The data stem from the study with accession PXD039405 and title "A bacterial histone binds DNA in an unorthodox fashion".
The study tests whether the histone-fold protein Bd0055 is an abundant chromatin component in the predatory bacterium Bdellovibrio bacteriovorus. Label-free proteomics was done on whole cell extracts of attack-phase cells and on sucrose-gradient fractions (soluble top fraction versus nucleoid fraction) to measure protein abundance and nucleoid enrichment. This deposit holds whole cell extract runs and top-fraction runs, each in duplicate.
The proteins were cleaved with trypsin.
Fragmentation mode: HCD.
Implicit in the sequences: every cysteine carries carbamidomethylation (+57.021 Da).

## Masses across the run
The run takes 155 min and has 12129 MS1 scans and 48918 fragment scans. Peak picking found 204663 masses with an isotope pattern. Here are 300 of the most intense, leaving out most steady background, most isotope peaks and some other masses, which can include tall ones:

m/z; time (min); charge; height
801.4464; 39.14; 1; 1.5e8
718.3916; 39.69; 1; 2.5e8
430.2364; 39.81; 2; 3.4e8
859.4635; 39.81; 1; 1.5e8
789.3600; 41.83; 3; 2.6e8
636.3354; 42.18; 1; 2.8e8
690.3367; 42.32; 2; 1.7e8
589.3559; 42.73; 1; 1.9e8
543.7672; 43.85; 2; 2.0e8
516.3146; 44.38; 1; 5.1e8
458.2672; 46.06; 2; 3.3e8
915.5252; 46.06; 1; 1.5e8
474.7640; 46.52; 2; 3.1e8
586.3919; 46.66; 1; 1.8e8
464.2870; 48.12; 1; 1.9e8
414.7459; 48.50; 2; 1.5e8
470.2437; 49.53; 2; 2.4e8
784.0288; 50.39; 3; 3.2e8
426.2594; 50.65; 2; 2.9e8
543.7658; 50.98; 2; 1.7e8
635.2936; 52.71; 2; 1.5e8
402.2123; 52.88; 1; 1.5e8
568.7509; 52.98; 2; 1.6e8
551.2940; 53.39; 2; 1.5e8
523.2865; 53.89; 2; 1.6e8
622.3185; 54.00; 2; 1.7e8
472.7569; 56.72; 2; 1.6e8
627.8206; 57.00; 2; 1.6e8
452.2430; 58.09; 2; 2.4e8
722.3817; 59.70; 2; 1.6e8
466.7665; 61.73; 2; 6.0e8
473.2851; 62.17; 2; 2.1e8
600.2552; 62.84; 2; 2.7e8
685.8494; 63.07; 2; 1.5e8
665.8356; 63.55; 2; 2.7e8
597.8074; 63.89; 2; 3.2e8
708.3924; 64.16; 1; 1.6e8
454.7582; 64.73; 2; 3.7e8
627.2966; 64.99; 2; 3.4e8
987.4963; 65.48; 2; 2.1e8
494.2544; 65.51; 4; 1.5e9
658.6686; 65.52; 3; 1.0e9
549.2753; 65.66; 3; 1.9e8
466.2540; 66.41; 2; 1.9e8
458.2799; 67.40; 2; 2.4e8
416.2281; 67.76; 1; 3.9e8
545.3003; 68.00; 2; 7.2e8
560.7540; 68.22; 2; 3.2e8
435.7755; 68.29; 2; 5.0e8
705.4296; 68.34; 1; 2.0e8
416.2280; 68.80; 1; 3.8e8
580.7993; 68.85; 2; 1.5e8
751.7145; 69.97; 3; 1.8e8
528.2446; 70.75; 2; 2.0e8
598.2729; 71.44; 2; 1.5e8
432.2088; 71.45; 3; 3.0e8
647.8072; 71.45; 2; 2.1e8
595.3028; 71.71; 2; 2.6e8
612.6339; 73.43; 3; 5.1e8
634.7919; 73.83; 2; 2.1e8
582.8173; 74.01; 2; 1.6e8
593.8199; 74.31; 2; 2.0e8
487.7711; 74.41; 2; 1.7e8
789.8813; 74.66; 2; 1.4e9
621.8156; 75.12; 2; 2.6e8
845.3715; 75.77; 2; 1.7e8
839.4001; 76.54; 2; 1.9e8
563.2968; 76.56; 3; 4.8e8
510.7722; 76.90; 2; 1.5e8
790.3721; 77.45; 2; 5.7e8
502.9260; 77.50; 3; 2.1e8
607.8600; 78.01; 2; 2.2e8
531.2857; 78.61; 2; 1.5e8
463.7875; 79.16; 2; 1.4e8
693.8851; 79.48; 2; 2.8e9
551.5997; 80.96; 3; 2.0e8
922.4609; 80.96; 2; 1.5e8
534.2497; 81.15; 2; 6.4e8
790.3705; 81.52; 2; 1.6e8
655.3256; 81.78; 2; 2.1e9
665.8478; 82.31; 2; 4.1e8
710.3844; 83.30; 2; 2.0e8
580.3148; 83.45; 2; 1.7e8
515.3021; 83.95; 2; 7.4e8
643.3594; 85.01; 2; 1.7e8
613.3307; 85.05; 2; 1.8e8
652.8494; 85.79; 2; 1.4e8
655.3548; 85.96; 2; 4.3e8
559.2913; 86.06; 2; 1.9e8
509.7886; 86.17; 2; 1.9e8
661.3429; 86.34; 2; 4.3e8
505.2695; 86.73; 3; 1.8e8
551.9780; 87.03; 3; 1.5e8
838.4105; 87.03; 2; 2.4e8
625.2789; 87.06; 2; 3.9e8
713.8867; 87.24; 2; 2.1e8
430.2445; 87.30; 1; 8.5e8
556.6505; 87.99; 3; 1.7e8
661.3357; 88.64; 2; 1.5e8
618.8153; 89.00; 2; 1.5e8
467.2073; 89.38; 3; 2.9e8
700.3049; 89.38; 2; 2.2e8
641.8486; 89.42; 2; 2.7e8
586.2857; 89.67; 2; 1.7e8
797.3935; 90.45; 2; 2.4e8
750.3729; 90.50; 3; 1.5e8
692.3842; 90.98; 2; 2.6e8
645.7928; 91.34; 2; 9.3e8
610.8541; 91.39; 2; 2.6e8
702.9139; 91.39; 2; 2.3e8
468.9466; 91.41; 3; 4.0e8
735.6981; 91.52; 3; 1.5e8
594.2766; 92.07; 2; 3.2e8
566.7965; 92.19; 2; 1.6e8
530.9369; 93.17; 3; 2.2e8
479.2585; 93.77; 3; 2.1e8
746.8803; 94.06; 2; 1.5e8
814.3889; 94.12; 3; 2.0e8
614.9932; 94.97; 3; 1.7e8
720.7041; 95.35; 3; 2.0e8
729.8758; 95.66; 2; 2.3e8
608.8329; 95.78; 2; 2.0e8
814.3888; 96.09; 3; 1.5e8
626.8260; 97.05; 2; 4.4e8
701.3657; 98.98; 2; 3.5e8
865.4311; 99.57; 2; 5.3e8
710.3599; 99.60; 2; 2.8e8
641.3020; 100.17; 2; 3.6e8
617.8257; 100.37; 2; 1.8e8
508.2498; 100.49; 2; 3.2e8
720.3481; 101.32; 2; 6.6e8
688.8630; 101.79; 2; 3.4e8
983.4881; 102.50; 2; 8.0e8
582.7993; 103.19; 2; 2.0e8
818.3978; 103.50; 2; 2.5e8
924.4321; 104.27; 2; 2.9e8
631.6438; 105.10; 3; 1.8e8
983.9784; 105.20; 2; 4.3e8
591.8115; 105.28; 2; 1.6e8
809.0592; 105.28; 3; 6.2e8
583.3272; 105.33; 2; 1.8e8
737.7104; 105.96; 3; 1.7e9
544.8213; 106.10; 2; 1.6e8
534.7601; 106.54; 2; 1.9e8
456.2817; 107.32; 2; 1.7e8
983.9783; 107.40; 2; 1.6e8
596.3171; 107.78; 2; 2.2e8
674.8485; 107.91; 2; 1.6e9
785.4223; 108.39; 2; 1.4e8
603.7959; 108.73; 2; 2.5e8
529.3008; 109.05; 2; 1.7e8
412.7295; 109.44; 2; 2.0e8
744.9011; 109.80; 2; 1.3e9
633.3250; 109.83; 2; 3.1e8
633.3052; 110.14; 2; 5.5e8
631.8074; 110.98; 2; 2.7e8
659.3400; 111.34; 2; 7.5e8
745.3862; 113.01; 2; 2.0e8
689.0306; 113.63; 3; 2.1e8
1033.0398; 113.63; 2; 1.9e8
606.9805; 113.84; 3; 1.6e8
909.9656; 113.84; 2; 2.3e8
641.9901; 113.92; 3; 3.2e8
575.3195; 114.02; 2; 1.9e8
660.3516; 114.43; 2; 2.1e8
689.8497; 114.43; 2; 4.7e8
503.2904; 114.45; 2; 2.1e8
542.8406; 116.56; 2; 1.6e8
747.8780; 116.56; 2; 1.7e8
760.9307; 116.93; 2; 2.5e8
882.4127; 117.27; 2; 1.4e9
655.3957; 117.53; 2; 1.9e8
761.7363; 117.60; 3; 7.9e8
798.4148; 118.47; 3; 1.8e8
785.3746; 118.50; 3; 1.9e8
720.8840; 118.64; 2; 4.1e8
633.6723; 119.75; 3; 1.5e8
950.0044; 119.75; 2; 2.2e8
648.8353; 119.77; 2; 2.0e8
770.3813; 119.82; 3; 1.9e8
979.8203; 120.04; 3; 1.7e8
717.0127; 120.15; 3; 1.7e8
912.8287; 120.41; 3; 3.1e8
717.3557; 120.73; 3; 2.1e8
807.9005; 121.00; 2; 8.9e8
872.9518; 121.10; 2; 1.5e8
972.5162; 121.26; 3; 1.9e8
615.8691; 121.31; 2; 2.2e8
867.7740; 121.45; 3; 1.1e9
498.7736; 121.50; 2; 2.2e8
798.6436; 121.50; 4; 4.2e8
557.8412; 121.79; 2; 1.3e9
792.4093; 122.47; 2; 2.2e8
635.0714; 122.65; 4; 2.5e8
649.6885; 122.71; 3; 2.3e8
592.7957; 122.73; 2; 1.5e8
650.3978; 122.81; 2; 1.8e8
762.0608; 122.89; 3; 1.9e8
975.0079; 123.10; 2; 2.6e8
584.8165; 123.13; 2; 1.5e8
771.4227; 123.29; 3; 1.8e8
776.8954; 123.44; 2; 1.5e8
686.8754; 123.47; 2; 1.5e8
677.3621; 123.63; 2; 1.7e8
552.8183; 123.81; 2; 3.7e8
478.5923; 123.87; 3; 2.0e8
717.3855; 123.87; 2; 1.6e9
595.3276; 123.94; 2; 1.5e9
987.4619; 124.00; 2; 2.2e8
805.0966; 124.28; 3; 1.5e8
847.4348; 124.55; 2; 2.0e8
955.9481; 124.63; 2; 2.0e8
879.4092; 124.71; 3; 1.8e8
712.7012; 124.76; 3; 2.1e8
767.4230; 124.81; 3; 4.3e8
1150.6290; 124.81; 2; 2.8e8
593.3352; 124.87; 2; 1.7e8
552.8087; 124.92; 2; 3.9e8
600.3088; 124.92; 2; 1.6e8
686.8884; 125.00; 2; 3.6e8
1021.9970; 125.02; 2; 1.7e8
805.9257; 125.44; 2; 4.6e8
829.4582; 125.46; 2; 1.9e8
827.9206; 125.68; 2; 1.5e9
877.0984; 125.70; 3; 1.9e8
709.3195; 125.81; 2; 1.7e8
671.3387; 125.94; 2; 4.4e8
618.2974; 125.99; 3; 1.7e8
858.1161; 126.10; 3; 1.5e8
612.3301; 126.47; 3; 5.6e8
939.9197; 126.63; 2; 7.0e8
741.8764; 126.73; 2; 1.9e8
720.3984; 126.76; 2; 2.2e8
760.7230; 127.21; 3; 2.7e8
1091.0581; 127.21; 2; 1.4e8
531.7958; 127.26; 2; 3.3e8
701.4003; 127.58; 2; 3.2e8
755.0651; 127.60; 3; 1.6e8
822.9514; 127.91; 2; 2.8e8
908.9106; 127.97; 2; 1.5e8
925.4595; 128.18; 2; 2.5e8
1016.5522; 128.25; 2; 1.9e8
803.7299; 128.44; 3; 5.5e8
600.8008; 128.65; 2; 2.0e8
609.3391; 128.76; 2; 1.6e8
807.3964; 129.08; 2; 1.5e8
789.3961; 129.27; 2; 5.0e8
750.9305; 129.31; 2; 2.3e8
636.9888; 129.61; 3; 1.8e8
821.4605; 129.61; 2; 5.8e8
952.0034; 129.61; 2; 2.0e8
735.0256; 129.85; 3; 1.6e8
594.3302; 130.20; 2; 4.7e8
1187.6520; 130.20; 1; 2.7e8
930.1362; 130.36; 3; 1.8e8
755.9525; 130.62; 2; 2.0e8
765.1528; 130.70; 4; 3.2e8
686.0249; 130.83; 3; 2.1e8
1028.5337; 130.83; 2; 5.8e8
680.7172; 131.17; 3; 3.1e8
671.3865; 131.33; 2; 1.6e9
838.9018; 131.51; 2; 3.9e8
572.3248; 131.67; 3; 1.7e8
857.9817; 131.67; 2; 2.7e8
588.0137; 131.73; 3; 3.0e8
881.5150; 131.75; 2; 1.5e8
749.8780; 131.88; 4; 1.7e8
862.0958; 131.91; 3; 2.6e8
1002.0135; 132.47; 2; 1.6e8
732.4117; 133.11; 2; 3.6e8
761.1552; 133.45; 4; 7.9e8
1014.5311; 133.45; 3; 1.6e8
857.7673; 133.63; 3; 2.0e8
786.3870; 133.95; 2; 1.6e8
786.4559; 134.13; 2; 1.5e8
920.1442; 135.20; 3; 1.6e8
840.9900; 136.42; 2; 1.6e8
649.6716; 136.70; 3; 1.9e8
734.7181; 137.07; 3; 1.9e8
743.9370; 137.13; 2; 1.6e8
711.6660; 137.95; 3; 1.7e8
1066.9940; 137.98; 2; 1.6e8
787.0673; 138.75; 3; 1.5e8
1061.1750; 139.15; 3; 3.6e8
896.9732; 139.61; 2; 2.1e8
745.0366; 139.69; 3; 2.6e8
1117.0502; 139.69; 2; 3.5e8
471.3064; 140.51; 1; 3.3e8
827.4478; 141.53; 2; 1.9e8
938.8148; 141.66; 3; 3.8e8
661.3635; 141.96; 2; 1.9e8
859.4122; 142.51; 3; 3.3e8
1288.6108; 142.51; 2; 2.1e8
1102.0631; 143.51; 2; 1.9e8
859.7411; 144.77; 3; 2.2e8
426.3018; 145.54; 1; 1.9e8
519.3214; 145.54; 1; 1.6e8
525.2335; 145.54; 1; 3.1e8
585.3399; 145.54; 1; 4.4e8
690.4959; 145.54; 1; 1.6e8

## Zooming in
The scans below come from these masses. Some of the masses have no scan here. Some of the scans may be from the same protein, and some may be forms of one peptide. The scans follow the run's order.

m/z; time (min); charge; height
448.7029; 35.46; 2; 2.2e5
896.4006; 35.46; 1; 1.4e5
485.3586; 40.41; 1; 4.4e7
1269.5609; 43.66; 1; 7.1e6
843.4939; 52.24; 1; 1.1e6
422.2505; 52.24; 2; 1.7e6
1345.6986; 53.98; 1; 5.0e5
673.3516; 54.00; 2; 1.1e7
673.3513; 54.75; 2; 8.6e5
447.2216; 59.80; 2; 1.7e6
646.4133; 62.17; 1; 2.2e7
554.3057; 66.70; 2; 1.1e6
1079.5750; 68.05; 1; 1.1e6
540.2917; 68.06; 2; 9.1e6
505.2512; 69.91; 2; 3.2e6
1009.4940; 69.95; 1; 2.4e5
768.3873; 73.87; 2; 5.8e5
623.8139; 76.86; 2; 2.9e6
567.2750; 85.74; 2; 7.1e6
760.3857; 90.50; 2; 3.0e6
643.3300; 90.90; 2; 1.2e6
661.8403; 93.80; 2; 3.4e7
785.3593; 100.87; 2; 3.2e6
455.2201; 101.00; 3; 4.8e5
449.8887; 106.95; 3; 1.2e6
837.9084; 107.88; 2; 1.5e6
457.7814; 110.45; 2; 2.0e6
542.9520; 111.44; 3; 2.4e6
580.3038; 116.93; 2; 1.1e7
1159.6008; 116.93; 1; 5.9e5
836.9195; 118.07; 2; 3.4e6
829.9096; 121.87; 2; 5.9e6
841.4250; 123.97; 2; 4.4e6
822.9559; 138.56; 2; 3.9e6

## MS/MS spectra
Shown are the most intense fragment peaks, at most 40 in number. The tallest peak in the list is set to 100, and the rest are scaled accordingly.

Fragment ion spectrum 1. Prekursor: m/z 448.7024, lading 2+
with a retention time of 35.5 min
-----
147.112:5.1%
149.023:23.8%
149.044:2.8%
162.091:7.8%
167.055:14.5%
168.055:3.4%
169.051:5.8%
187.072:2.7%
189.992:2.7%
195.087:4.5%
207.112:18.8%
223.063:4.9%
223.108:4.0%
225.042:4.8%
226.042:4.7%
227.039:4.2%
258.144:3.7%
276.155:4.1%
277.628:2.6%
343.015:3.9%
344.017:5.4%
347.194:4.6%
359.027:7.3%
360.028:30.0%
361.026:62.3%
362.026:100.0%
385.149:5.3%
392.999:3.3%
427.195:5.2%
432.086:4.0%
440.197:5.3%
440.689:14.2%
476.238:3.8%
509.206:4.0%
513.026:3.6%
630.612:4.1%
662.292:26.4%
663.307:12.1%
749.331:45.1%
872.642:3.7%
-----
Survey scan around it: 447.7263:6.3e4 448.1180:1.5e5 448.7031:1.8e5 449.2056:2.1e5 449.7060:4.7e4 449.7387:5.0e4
Fragment annotation:
y1 +K	147.11
y2 +E	276.16
y3 +A	347.19
y4 +E	476.24
y6 +GE	662.29
y7 +S	749.33
y2-H2O	258.14
a2	207.11
precursor-NH3 2+	440.20
Best hit: FSGEEAEK (prob. 99%)
Protein: ABC transporter, ATP-binding protein (Bd1414, Q6MN48)

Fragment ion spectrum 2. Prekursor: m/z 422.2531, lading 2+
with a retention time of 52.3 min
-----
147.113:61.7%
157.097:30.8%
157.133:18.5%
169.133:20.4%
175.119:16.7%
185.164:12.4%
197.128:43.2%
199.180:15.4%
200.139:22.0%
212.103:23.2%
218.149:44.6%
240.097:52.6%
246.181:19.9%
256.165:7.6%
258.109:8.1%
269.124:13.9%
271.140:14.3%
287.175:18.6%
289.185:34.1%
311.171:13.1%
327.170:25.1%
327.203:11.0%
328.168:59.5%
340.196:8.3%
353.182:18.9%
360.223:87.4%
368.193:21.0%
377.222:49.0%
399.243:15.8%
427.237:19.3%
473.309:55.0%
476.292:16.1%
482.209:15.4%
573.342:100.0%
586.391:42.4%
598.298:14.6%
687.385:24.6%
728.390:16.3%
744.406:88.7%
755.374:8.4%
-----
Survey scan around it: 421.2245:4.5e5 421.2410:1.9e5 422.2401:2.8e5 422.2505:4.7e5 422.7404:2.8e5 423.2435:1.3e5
Fragment annotation:
y1 +K	147.11
y2 +A	218.15
y3 +A	289.19
y4 +A	360.22
y5 +I	473.31
y6 +L	586.39
b2 +EQ	258.11
y2-H2O	200.14
b2-H2O	240.10
b3-H2O	353.18
int IAA	256.17
int IAAA	327.20
Best hit: EQLIAAAK (prob. 90%)
Protein: ABC transporter, ATP-binding protein (Bd1414, Q6MN48)

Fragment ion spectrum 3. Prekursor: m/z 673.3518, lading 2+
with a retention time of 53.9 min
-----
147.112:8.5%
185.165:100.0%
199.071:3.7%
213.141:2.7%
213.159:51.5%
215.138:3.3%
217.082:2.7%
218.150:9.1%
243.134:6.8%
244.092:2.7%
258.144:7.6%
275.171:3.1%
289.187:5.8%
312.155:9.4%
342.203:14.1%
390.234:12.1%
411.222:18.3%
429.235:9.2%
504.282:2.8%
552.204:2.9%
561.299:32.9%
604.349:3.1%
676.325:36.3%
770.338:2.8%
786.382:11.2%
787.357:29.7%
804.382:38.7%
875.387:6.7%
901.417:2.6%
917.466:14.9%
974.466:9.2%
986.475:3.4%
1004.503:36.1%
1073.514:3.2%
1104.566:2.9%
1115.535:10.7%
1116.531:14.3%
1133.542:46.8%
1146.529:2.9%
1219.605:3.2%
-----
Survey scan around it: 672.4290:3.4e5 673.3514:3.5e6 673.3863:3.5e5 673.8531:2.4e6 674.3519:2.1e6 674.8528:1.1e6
Fragment annotation:
y1 +K	147.11
y2 +A	218.15
y3 +A	289.19
y4 +T	390.23
y5 +N	504.28
y6 +G	561.30
y7 +D	676.33
y8 +Q	804.38
y9 +I	917.47
y10 +S	1004.50
y11 +E	1133.54
b2 +VI	213.16
b3 +E	342.20
b4 +S	429.24
y8-NH3	787.36
y11-H2O	1115.54
b4-H2O	411.22
a2	185.17
int ES-H2O	199.07
int IE-CO	215.14
int ES	217.08
int IE	243.13
int QD	244.09
y11-H2O 13C	1116.53
Best hit: VIESIQDGNTAAK (prob. 99%)
Protein: Phosphatidylglycerol--prolipoprotein diacylglyceryl transferase (lgt, P60967)

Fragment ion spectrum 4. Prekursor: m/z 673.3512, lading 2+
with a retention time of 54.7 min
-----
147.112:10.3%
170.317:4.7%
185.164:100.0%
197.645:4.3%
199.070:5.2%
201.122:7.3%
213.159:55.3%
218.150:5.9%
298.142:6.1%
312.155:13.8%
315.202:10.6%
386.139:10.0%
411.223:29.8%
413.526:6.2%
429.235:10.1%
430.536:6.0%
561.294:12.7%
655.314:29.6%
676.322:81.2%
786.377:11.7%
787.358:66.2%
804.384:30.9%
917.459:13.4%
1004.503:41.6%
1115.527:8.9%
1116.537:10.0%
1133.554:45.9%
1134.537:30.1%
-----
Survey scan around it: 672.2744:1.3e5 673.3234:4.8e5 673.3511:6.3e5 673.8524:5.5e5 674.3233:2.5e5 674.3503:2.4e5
The same precursor as scan 3. Recurring here: scan 3's y1, y2, y6, y7, y8, y9, y10 and y11.
Fragment annotation:
y1 +K	147.11
y2 +A	218.15
y6	561.29
y7 +D	676.32
y8 +Q	804.38
y9 +I	917.46
y10 +S	1004.50
y11 +E	1133.55
b2 +VI	213.16
b4 +ES	429.24
y2-NH3	201.12
y8-H2O	786.38
y8-NH3	787.36
y11-H2O	1115.53
y11-NH3	1116.54
b4-H2O	411.22
a2	185.16
Best hit: VIESIQDGNTAAK (prob. 99%)
Protein: Phosphatidylglycerol--prolipoprotein diacylglyceryl transferase (lgt, P60967)

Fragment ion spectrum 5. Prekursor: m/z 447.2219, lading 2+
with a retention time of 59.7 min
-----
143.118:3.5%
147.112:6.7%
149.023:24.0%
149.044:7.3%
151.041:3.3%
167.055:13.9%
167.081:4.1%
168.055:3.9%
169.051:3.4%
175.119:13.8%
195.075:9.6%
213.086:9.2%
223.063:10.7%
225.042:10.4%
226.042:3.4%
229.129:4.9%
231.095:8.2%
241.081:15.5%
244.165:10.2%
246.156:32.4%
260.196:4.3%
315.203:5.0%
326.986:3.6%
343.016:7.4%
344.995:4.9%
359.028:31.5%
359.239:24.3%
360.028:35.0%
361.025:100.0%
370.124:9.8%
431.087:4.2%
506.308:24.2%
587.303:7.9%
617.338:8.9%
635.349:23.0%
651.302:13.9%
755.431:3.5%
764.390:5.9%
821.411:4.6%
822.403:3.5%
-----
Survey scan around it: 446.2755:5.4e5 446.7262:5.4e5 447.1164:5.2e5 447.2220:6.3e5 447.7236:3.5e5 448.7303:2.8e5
Fragment annotation:
y1 +R	175.12
y2 +A	246.16
y3 +I	359.24
y4 +F	506.31
y5 +E	635.35
y6 +E	764.39
y2-NH3	229.13
y5-H2O	617.34
b2-H2O	241.08
b3-H2O	370.12
a2	231.10
Best hit: EEEFIAR (prob. 99%)
Protein: ABC transporter, ATP-binding protein (Bd1414, Q6MN48)

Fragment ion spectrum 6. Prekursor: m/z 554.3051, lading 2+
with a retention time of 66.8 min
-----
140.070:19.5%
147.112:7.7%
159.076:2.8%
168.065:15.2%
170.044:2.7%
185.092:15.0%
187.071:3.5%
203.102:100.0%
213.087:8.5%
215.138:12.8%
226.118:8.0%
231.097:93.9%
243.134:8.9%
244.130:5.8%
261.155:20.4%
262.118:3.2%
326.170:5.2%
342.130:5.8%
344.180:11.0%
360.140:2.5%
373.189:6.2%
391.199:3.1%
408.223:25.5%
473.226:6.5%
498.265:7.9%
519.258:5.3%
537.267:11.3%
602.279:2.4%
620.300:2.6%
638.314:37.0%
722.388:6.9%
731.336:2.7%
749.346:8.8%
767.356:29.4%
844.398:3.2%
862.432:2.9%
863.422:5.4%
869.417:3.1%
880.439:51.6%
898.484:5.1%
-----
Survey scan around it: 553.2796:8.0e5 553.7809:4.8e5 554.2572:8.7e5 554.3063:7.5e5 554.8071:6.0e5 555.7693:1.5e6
Fragment annotation: no assignments
Best hit: unknown

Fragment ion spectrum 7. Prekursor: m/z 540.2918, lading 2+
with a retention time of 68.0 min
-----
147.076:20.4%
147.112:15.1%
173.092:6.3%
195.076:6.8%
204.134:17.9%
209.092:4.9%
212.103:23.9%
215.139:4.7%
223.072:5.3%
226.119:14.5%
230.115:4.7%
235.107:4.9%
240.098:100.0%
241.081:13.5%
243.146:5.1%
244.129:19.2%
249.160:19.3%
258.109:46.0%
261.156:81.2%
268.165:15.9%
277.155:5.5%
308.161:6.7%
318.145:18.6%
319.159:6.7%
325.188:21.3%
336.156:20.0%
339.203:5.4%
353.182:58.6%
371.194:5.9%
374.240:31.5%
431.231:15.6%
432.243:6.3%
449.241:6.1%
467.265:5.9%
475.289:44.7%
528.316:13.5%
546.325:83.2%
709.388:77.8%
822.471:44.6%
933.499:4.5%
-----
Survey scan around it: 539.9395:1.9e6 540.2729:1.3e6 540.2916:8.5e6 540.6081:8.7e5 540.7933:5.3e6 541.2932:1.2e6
Fragment annotation:
y1 +K	147.11
y2 +N	261.16
y3 +L	374.24
y4 +T	475.29
y5 +A	546.33
y6 +Y	709.39
y7 +L	822.47
b2 +EQ	258.11
b3 +L	371.19
y2-H2O	243.15
y2-NH3	244.13
y5-H2O	528.32
y8-NH3	933.50
b2-H2O	240.10
b2-NH3	241.08
b3-H2O	353.18
a2	230.12
int AT	173.09
int TL	215.14
int YA	235.11
int LY-CO	249.16
int LY	277.16
int YAT-H2O	318.15
int YAT	336.16
int LYAT	449.24
Best hit: EQLYATLNK (prob. 99%)
Protein: Phosphatidylglycerol--prolipoprotein diacylglyceryl transferase (lgt, P60967)

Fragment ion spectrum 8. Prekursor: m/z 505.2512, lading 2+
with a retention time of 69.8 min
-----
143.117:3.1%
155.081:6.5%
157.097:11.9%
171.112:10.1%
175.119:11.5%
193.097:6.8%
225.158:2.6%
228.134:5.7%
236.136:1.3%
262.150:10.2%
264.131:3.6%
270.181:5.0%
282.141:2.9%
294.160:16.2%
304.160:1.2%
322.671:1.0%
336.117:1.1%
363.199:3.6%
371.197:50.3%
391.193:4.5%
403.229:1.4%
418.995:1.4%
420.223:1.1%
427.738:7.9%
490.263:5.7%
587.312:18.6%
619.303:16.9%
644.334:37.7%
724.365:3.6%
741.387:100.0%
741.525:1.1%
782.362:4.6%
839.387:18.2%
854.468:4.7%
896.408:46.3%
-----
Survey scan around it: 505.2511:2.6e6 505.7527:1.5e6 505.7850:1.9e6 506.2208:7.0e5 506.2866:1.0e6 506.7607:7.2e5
Fragment annotation:
y1 +R	175.12
y2 +S	262.15
y6	782.36
y7 +G	839.39
y8 +G	896.41
b2 +LG	171.11
b3 +G	228.13
b4 +Y	391.19
b6 +DL	619.30
a2	143.12
a4	363.20
int GYD	336.12
Best hit: LGGYDLESR (prob. 99%)
Protein: ABC transporter, ATP-binding protein (Bd1414, Q6MN48)
Apparently also in the isolation window: GVLPGPSVER, charge 2, m/z 505.78; its peaks: b2 157.10, b3 270.18, y2 304.16, y3 403.23, y4 490.26, y5 587.31, y6 644.33, y7 741.39, y8 854.47

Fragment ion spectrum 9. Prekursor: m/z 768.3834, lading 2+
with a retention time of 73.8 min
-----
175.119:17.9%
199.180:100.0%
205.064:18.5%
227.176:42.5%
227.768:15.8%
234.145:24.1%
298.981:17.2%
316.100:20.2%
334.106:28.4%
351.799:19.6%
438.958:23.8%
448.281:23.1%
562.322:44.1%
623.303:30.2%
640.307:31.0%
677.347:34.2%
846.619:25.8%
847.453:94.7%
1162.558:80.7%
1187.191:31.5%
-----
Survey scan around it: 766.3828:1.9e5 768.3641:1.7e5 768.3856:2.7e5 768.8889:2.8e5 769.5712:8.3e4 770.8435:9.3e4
Fragment annotation:
y2 +SK	234.15
y4 +TI	448.28
y6 +GG	562.32
y7 +D	677.35
y9 +GI	847.45
y12 +GEE	1162.56
b2 +II	227.18
a2	199.18
int M(+15.99)G	205.06
int M(+15.99)GE	334.11
Best hit: IIM(+15.99)GEEGIDGGTISK (prob. 99%)
Protein: ABC transporter, ATP-binding protein (Bd1414, Q6MN48)

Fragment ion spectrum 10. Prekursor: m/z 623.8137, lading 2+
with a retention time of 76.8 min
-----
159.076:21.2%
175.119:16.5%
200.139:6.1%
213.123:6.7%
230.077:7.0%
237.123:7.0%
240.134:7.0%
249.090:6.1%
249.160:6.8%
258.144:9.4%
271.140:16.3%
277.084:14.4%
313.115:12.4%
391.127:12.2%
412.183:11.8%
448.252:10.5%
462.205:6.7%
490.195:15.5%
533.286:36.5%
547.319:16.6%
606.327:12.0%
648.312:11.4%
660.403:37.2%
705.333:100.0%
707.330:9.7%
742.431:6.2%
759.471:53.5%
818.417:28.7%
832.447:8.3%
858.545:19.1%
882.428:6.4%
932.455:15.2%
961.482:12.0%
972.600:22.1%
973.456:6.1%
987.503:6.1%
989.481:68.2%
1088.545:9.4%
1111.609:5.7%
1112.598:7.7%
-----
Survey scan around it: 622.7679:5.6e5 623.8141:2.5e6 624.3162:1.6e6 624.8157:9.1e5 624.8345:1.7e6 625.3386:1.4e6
Fragment annotation:
y1 +R	175.12
y4 +MQV	533.29
y5 +D	648.31
y6 +G	705.33
y7 +I	818.42
y8 +N	932.46
y9 +G	989.48
y10 +V	1088.55
b2 +SA	159.08
b3 +V	258.14
b3-H2O	240.13
b5-NH3	412.18
int VGN	271.14
Best hit: SAVGNIGDMQVR (prob. 99%)
Protein: ABC transporter, ATP-binding protein (Bd1414, Q6MN48)

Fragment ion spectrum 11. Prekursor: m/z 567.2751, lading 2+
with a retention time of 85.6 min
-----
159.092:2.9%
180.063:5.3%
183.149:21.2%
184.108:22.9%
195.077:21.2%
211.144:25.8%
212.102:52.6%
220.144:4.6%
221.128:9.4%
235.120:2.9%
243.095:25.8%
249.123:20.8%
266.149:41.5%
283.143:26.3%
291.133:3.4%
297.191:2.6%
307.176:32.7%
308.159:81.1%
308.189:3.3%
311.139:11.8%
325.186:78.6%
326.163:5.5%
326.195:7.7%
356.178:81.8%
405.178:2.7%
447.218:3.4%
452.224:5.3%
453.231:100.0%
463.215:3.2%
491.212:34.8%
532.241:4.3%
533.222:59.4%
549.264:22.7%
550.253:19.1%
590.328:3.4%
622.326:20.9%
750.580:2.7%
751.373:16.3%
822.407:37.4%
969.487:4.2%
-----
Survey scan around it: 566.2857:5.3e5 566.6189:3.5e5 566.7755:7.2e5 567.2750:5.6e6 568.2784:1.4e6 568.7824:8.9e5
Fragment annotation: no assignments
Best hit: not identified

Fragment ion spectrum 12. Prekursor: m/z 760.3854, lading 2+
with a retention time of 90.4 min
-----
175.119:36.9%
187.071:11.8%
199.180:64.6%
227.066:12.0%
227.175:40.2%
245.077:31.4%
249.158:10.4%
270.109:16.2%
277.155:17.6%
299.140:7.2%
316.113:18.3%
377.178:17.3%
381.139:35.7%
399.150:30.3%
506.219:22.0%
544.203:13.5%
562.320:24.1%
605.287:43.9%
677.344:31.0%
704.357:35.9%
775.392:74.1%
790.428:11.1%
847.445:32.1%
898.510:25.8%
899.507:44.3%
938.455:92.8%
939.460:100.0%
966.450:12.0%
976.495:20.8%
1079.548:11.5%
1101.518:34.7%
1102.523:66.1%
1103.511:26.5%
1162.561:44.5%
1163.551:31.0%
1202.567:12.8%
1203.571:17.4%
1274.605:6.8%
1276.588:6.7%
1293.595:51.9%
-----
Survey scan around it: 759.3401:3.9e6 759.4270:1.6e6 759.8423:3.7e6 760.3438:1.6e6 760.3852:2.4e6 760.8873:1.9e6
Relative to scan 9, this peptide measures about 16.00 Da lighter. The peaks in common include scan 9's b2, y6, y7, y9 and y12.
Fragment annotation:
y6	562.32
y7 +D	677.34
y8 +I	790.43
y9 +G	847.45
y10 +E	976.50
y12 +GE	1162.56
y13 +M	1293.60
b2 +II	227.18
y13-NH3	1276.59
a2	199.18
int GEE	316.11
Best hit: IIMGEEGIDGGTISK (prob. 99%)
Protein: ABC transporter, ATP-binding protein (Bd1414, Q6MN48)

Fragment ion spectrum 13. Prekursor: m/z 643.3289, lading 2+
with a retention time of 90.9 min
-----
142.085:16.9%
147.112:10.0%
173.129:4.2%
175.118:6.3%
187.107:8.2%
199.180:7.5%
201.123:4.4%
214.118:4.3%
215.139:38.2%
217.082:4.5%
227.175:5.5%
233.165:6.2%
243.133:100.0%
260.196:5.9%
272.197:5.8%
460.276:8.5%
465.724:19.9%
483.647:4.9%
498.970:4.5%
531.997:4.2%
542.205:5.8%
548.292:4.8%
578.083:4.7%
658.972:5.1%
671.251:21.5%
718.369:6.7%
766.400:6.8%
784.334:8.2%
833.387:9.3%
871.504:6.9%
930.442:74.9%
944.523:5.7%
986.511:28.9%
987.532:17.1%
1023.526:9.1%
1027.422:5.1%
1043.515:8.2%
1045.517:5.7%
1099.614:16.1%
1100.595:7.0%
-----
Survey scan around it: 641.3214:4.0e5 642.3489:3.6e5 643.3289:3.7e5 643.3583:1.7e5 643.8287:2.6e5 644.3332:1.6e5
Fragment annotation:
y1 +K	147.11
y2 +I	260.20
y4 +AE	460.28
y6 +EE	718.37
y7 +D	833.39
y8 +P	930.44
y8 2+	465.72
y9 +I	1043.52
b2 +IE	243.13
a2	215.14
int PDEEA	542.21
int PDEEAE	671.25
Best hit: IEIPDEEAEIK (prob. 99%)
Protein: ABC transporter, ATP-binding protein (Bd1414, Q6MN48)

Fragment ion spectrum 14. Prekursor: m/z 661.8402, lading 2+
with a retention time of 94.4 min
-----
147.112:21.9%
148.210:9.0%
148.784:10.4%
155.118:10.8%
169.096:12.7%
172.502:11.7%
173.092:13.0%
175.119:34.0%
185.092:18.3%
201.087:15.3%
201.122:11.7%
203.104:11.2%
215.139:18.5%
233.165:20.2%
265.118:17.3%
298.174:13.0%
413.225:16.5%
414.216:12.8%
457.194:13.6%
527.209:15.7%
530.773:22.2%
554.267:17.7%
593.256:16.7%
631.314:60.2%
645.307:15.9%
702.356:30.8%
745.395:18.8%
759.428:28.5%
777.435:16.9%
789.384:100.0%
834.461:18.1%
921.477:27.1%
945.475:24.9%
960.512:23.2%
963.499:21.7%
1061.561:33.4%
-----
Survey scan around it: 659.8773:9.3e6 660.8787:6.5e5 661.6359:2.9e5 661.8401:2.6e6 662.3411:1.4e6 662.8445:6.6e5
Fragment annotation: no assignments
Best hit: not identified

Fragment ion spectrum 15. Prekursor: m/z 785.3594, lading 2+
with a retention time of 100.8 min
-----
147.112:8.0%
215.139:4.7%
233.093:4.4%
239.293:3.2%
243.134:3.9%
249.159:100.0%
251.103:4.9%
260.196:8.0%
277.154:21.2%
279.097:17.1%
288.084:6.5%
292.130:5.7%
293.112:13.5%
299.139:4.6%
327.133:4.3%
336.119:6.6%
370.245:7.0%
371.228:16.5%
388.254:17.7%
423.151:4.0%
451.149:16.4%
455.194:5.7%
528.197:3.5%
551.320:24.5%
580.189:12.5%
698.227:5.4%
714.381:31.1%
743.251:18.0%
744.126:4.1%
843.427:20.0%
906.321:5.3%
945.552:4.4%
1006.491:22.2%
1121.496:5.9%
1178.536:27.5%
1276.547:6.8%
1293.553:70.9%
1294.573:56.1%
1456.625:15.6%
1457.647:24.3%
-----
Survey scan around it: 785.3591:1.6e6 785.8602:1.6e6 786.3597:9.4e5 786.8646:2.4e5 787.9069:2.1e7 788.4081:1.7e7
Fragment annotation:
y1 +K	147.11
y2 +L	260.20
y3 +Q	388.25
y4 +Y	551.32
y5 +Y	714.38
y6 +E	843.43
y7 +Y	1006.49
y9 +GD	1178.54
y10 +D	1293.55
y11 +Y	1456.63
b2 +IY	277.15
y3-H2O	370.25
y3-NH3	371.23
y10-NH3	1276.55
a2	249.16
int YD-CO	251.10
int YD	279.10
int DGD	288.08
int YQ	292.13
int YE	293.11
int YY-CO	299.14
int YY	327.13
int YDG	336.12
int YYQ	455.19
Best hit: IYDGDYEYYQLK (prob. 99%)
Protein: ABC transporter, ATP-binding protein (Bd1414, Q6MN48)

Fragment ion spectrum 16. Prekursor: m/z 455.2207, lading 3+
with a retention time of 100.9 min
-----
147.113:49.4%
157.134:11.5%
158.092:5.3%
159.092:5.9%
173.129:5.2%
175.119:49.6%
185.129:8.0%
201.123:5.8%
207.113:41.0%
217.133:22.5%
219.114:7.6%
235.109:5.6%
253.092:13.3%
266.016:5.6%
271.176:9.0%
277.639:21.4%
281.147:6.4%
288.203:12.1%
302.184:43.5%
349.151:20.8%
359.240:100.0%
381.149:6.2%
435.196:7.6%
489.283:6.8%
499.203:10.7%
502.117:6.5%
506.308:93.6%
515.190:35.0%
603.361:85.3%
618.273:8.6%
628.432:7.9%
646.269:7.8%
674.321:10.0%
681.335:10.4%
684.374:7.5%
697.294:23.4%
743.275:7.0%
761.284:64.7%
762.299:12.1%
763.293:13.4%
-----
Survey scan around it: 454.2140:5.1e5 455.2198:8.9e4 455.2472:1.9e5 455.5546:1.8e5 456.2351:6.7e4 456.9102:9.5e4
Fragment annotation:
y1 +R	175.12
y2 +L	288.20
y3 +A	359.24
y4 +F	506.31
y5 +P	603.36
y5 2+	302.18
b5	646.27
b6 +D	761.28
b6 2+	381.15
y1-NH3	158.09
y2-NH3	271.18
y4-NH3	489.28
b4-CH4SO	435.20
b6-CH4SO	697.29
b6-H2O	743.28
a2	219.11
a5	618.27
int AL-CO	157.13
int AL	185.13
int HD	253.09
int HDFD	515.19
Best hit: M(+15.99)VHDFDPFALR (prob. 99%)
Protein: Phosphatidylglycerol--prolipoprotein diacylglyceryl transferase (lgt, P60967)

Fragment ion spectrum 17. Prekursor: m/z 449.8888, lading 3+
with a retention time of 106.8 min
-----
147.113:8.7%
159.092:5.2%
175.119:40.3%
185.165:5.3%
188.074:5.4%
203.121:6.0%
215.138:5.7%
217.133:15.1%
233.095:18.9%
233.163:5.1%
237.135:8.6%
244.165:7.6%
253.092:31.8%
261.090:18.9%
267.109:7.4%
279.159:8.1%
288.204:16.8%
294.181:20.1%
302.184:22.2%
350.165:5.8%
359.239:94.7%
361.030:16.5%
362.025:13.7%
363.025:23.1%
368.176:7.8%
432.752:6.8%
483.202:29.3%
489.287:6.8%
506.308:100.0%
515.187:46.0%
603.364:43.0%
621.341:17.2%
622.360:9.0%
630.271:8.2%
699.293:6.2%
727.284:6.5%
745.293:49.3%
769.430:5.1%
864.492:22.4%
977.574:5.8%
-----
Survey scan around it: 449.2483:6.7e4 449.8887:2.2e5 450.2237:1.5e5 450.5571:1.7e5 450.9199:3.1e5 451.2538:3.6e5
Against scan 16, the neutral mass is about 16.00 Da lighter. Shared peaks include scan 16's y1, y2, y3, y4, y5 and y5 2+. Moved by the same mass: that scan's b5 to 630.27, b6 to 745.29.
Fragment annotation:
y1 +R	175.12
y2 +L	288.20
y3 +A	359.24
y4 +F	506.31
y5 +P	603.36
y5 2+	302.18
b3 +MVH	368.18
b4 +D	483.20
b5 +F	630.27
b6 +D	745.29
y4-NH3	489.29
b3-H2O	350.17
b6-H2O	727.28
a2	203.12
int VH	237.14
int HD	253.09
int HDFD	515.19
Best hit: MVHDFDPFALR (prob. 99%)
Protein: Phosphatidylglycerol--prolipoprotein diacylglyceryl transferase (lgt, P60967)

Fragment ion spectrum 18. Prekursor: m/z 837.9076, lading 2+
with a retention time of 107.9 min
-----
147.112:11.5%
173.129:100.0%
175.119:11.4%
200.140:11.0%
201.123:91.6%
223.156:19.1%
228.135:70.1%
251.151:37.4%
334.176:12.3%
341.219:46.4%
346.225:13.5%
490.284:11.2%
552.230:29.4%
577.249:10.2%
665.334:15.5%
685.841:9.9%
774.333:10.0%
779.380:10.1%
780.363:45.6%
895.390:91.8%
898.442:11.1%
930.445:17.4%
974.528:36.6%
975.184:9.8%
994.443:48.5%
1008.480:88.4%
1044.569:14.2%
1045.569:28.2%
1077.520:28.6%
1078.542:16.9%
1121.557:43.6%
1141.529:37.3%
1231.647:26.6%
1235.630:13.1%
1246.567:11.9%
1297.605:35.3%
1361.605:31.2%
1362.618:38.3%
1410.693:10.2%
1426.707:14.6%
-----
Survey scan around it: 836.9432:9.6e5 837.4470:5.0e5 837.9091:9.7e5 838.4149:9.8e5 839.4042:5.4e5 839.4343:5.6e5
Fragment annotation:
y1 +K	147.11
y4 +EEM(+15.99)	552.23
y8	994.44
y9 +F	1141.53
y11 +GY	1361.61
b2 +TV	201.12
y8-CH4SO	930.45
y9-CH4SO	1077.52
y11-CH4SO	1297.61
y12-CH4SO	1410.69
a2	173.13
int IGY	334.18
y11 13C	1362.62
Best hit: TVIGYFSQNIEEM(+15.99)K (prob. 90%)
Protein: ABC transporter, ATP-binding protein (Bd1414, Q6MN48)

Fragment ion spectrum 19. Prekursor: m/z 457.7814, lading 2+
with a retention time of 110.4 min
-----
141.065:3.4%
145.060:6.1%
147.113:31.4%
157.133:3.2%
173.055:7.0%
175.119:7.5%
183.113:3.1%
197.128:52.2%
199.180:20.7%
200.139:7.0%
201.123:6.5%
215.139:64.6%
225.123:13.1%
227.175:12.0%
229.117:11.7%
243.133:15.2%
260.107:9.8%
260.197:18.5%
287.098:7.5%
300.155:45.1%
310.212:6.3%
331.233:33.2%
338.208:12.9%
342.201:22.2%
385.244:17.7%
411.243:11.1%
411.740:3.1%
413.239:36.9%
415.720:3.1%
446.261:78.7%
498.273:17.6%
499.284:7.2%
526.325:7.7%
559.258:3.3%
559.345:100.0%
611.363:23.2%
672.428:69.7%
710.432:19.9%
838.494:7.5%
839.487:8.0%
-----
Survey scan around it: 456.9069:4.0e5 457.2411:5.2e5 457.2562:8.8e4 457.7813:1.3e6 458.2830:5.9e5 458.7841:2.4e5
Fragment annotation:
y1 +K	147.11
y2 +I	260.20
y3 +A	331.23
y4 +D	446.26
y5 +L	559.35
y6 +L	672.43
b2 +EL	243.13
b2-H2O	225.12
b3-H2O	338.21
a2	215.14
int LL-CO	199.18
int LD-CO	201.12
int LL	227.18
int LD	229.12
int LDA	300.16
int LLD	342.20
int LLDA	413.24
Best hit: ELLLDAIK (prob. 99%)
Protein: ABC transporter, ATP-binding protein (Bd1414, Q6MN48)

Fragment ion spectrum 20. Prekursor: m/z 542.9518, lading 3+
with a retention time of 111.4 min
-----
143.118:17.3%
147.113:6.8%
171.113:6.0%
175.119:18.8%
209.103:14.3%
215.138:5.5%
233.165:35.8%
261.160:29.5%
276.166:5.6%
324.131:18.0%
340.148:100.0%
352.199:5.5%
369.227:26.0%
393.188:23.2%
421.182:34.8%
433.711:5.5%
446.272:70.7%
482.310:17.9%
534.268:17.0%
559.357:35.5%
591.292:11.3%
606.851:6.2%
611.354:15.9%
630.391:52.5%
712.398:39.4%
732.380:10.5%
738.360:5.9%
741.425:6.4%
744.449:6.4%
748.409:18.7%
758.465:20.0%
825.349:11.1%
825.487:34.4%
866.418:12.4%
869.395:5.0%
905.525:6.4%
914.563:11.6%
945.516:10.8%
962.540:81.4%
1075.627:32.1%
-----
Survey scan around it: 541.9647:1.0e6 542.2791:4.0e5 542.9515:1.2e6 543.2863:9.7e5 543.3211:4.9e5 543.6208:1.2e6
Fragment annotation:
y1 +R	175.12
y2 +T	276.17
y4 +GL	446.27
y5 +L	559.36
y6 +A	630.39
y8 +FQ	905.53
y9 +G	962.54
y10 +I	1075.63
y11 2+ +H	606.85
y14 2+ +PDA	748.41
b8	869.40
b11 2+ +QAL	591.29
y7-NH3	741.43
y9-NH3	945.52
int IG-CO	143.12
int IG	171.11
int AH	209.10
int LT	215.14
int DAH	324.13
int PDAH	421.18
int PDAHI	534.27
Best hit: MPDAHIGFQALGLTR (prob. 99%)
Protein: Phosphatidylglycerol--prolipoprotein diacylglyceryl transferase (lgt, P60967)
Apparently also in the isolation window: LFLTEIPPR, charge 2, m/z 543.32; its peaks: b2 261.16, y3 369.23, y4 482.31, y5 611.35, y6 712.40, y7 825.49

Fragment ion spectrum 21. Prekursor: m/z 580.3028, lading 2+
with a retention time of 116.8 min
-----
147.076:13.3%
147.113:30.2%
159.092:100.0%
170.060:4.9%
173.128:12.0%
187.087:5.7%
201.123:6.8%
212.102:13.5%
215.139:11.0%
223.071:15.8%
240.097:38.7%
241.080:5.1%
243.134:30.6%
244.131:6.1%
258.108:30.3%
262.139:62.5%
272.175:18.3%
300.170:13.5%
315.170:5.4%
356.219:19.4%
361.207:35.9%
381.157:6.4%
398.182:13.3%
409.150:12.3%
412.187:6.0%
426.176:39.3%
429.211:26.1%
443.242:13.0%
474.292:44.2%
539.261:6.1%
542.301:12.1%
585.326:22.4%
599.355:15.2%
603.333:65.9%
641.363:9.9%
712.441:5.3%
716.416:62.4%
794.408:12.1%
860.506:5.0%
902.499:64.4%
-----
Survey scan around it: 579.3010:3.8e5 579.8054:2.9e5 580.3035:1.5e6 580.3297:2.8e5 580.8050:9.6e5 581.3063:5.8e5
Fragment annotation:
y1 +K	147.11
y2 +D	262.14
y3 +V	361.21
y4 +L	474.29
y5 +E	603.33
y6 +L	716.42
y7 +W	902.50
b2 +EQ	258.11
y2-H2O	244.13
y5-H2O	585.33
y7-NH3 2+	443.24
b2-H2O	240.10
b2-NH3	241.08
b3-H2O	426.18
b4-H2O	539.26
int LE-CO	215.14
int LE	243.13
int WL-CO	272.18
int WL	300.17
int LEL	356.22
int WLE	429.21
W immonium	159.09
Best hit: EQWLELVDK (prob. 99%)
Protein: Phosphatidylglycerol--prolipoprotein diacylglyceryl transferase (lgt, P60967)

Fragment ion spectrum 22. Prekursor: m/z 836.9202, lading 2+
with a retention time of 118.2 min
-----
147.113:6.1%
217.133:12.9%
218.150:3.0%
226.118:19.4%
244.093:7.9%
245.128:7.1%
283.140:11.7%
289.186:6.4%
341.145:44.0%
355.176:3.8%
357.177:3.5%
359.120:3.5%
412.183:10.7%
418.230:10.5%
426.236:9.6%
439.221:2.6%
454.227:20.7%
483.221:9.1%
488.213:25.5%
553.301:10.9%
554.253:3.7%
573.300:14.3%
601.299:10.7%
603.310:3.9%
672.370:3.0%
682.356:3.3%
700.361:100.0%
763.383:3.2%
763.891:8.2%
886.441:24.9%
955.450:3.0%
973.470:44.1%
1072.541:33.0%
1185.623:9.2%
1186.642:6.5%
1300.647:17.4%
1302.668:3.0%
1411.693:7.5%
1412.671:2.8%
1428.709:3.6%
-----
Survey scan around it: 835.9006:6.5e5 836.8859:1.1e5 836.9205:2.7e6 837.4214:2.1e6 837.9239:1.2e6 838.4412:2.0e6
Fragment annotation:
y1 +K	147.11
y2 +A	218.15
y3 +A	289.19
y4 +E	418.23
y6 +GQ	603.31
y8 +WP	886.44
y10 +VS	1072.54
y11 +I	1185.62
y12 +D	1300.65
y13 +Q	1428.71
y14 2+ +P	763.38
b2 +FP	245.13
b4 +QD	488.21
b5 +I	601.30
b6 +V	700.36
b8 +SW	973.47
y13-NH3	1411.69
b3-H2O	355.18
b6-H2O	682.36
a2	217.13
a5	573.30
a6	672.37
int PQ	226.12
int QD	244.09
int PGQ	283.14
int PQD	341.15
int QDI	357.18
int PGQE	412.18
int PQDI	454.23
int PGQEA	483.22
int PQDIV	553.30
int PGQEAA	554.25
Best hit: FPQDIVSWPGQEAAK (prob. 99%)
Protein: Phosphatidylglycerol--prolipoprotein diacylglyceryl transferase (lgt, P60967)

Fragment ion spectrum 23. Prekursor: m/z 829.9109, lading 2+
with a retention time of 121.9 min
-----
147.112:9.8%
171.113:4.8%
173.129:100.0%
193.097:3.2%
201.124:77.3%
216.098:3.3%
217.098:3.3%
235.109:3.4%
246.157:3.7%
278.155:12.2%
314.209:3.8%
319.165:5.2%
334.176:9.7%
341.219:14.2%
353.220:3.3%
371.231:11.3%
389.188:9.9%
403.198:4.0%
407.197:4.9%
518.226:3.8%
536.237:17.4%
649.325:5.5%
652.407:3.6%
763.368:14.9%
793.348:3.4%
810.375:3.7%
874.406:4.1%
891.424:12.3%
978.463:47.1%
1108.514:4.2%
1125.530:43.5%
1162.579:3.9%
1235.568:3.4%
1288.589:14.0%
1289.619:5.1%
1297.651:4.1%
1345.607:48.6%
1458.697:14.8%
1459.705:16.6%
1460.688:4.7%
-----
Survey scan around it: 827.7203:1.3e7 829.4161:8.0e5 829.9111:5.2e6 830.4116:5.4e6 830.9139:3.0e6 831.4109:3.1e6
Compared with scan 18, the neutral mass is about 15.99 Da lighter. Recurring here: that scan's b2 and y1. Shifted by that mass: scan 18's y4 to 536.24, y8 to 978.46, y9 to 1125.53, y11 to 1345.61.
Fragment annotation:
y1 +K	147.11
y2 +M	278.16
y3 +E	407.20
y4 +E	536.24
y5 +I	649.33
y6 +N	763.37
y7 +Q	891.42
y8 +S	978.46
y9 +F	1125.53
y10 +Y	1288.59
y11 +G	1345.61
y12 +I	1458.70
b2 +TV	201.12
b3 +I	314.21
b4 +G	371.23
y3-H2O	389.19
y4-H2O	518.23
y7-NH3	874.41
y9-NH3	1108.51
b4-H2O	353.22
a2	173.13
int IG	171.11
int SQ	216.10
int FS-H2O	217.10
int FS	235.11
int IGY	334.18
y12 13C	1459.71
Best hit: TVIGYFSQNIEEMK (prob. 99%)
Protein: ABC transporter, ATP-binding protein (Bd1414, Q6MN48)

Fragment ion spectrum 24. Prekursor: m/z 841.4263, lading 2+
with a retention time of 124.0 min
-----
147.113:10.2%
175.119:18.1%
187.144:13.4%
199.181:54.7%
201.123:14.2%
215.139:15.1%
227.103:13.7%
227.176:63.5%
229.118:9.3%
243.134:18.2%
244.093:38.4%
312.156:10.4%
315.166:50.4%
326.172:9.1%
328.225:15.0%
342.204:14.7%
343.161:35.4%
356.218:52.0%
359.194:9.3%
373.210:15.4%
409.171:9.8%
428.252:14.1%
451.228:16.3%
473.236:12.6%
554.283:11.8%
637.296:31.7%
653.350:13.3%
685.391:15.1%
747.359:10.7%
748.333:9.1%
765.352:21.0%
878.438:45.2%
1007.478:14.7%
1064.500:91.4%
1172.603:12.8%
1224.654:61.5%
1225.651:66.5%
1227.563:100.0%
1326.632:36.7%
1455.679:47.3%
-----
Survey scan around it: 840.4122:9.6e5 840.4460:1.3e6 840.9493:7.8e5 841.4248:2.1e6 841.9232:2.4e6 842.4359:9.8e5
Fragment annotation:
y1 +R	175.12
y3 +FE	451.23
y5 +GE	637.30
y6 +Q	765.35
y7 +L	878.44
y8 +E	1007.48
y9 +G	1064.50
y10 +Y	1227.56
y11 +V	1326.63
y12 +E	1455.68
b2 +IL	227.18
b3 +E	356.22
y6-NH3	748.33
a2	199.18
a3	328.23
int EV-CO	201.12
int LE-CO	215.14
int EV	229.12
int LE	243.13
int LEV	342.20
Best hit: ILEVYGELQGEFER (prob. 99%)
Protein: ABC transporter, ATP-binding protein (Bd1414, Q6MN48)
Apparently also in the isolation window: AGDVIPEVVEVVNPDK, charge 2, m/z 840.45; its peaks: y1 147.11, b3 244.09, b4 343.16, y3 359.19, y4 473.24, y11 1224.65

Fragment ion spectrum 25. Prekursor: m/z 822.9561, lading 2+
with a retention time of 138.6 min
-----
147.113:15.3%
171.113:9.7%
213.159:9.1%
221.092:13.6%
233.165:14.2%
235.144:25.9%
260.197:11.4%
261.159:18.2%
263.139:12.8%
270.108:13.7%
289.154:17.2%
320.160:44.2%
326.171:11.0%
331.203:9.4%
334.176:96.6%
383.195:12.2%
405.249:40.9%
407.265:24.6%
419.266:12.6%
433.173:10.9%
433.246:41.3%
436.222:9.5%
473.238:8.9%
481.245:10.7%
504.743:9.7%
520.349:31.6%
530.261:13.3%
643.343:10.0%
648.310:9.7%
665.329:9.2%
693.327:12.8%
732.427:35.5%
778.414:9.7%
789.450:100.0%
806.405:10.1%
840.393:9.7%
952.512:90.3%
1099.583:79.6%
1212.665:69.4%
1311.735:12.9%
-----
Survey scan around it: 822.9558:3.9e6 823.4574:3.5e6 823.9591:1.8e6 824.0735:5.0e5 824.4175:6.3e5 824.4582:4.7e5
Fragment annotation:
y1 +K	147.11
y2 +L	260.20
y3 +F	407.27
y4 +L	520.35
y6 +PD	732.43
y7 +G	789.45
y8 +Y	952.51
y9 +F	1099.58
y10 +L	1212.67
y11 +V	1311.74
b2 +LG	171.11
b3 +Y	334.18
b4 +V	433.25
a4	405.25
int VL	213.16
int GY	221.09
int LF-CO	233.17
int YV-CO	235.14
int LF	261.16
int YV	263.14
int GPD	270.11
int GYV	320.16
int PDL	326.17
int GPDL	383.20
int YGPD	433.17
int PDLF	473.24
int LFYG	481.25
Best hit: LGYVLFYGPDLFLK (prob. 99%)
Protein: Phosphatidylglycerol--prolipoprotein diacylglyceryl transferase (lgt, P60967)

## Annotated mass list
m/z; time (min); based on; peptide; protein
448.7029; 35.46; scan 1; FSGEEAEK; ABC transporter, ATP-binding protein (Q6MN48)
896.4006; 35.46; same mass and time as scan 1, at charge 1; FSGEEAEK; ABC transporter, ATP-binding protein (Q6MN48)
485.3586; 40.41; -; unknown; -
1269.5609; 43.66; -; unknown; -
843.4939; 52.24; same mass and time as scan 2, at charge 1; EQLIAAAK; ABC transporter, ATP-binding protein (Q6MN48)
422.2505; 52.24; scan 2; EQLIAAAK; ABC transporter, ATP-binding protein (Q6MN48)
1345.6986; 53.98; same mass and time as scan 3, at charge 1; VIESIQDGNTAAK; lgt
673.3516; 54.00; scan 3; VIESIQDGNTAAK; lgt
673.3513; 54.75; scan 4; VIESIQDGNTAAK; lgt
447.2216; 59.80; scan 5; EEEFIAR; ABC transporter, ATP-binding protein (Q6MN48)
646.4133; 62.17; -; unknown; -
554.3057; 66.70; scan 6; unknown; -
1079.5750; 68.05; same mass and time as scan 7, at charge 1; EQLYATLNK; lgt
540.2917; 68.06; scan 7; EQLYATLNK; lgt
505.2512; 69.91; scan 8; LGGYDLESR; ABC transporter, ATP-binding protein (Q6MN48)
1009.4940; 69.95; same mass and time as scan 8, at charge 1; LGGYDLESR; ABC transporter, ATP-binding protein (Q6MN48)
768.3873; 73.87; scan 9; IIM(+15.99)GEEGIDGGTISK; ABC transporter, ATP-binding protein (Q6MN48)
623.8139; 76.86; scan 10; SAVGNIGDMQVR; ABC transporter, ATP-binding protein (Q6MN48)
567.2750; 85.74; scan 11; unknown; -
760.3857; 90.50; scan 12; IIMGEEGIDGGTISK; ABC transporter, ATP-binding protein (Q6MN48)
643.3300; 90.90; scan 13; IEIPDEEAEIK; ABC transporter, ATP-binding protein (Q6MN48)
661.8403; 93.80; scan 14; unknown; -
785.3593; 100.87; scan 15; IYDGDYEYYQLK; ABC transporter, ATP-binding protein (Q6MN48)
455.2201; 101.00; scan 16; M(+15.99)VHDFDPFALR; lgt
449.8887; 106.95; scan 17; MVHDFDPFALR; lgt
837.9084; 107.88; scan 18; TVIGYFSQNIEEM(+15.99)K; ABC transporter, ATP-binding protein (Q6MN48)
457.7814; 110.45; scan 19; ELLLDAIK; ABC transporter, ATP-binding protein (Q6MN48)
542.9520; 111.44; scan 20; MPDAHIGFQALGLTR; lgt
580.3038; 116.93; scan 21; EQWLELVDK; lgt
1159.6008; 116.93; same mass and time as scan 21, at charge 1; EQWLELVDK; lgt
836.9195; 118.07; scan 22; FPQDIVSWPGQEAAK; lgt
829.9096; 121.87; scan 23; TVIGYFSQNIEEMK; ABC transporter, ATP-binding protein (Q6MN48)
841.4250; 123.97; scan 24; ILEVYGELQGEFER; ABC transporter, ATP-binding protein (Q6MN48)
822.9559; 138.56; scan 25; LGYVLFYGPDLFLK; lgt

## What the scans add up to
- Scans 1, 2, 5, 8, 9, 10, 12, 13, 15, 18, 19, 23 and 24: 11 peptides of ABC transporter, ATP-binding protein (Bd1414, Q6MN48). These scans cover residues 46-60, 64-77, 87-98, 119-141, 256-263, 272-278, 302-312, 437-444, 485-492 and 525-536 of its 543 residues.
- Scans 3, 4, 7, 16, 17, 20, 21, 22 and 25: 7 peptides of Phosphatidylglycerol--prolipoprotein diacylglyceryl transferase (lgt, P60967). These scans cover residues 1-11, 69-82, 167-181, 197-205, 214-235 and 297-311 of its 352 residues.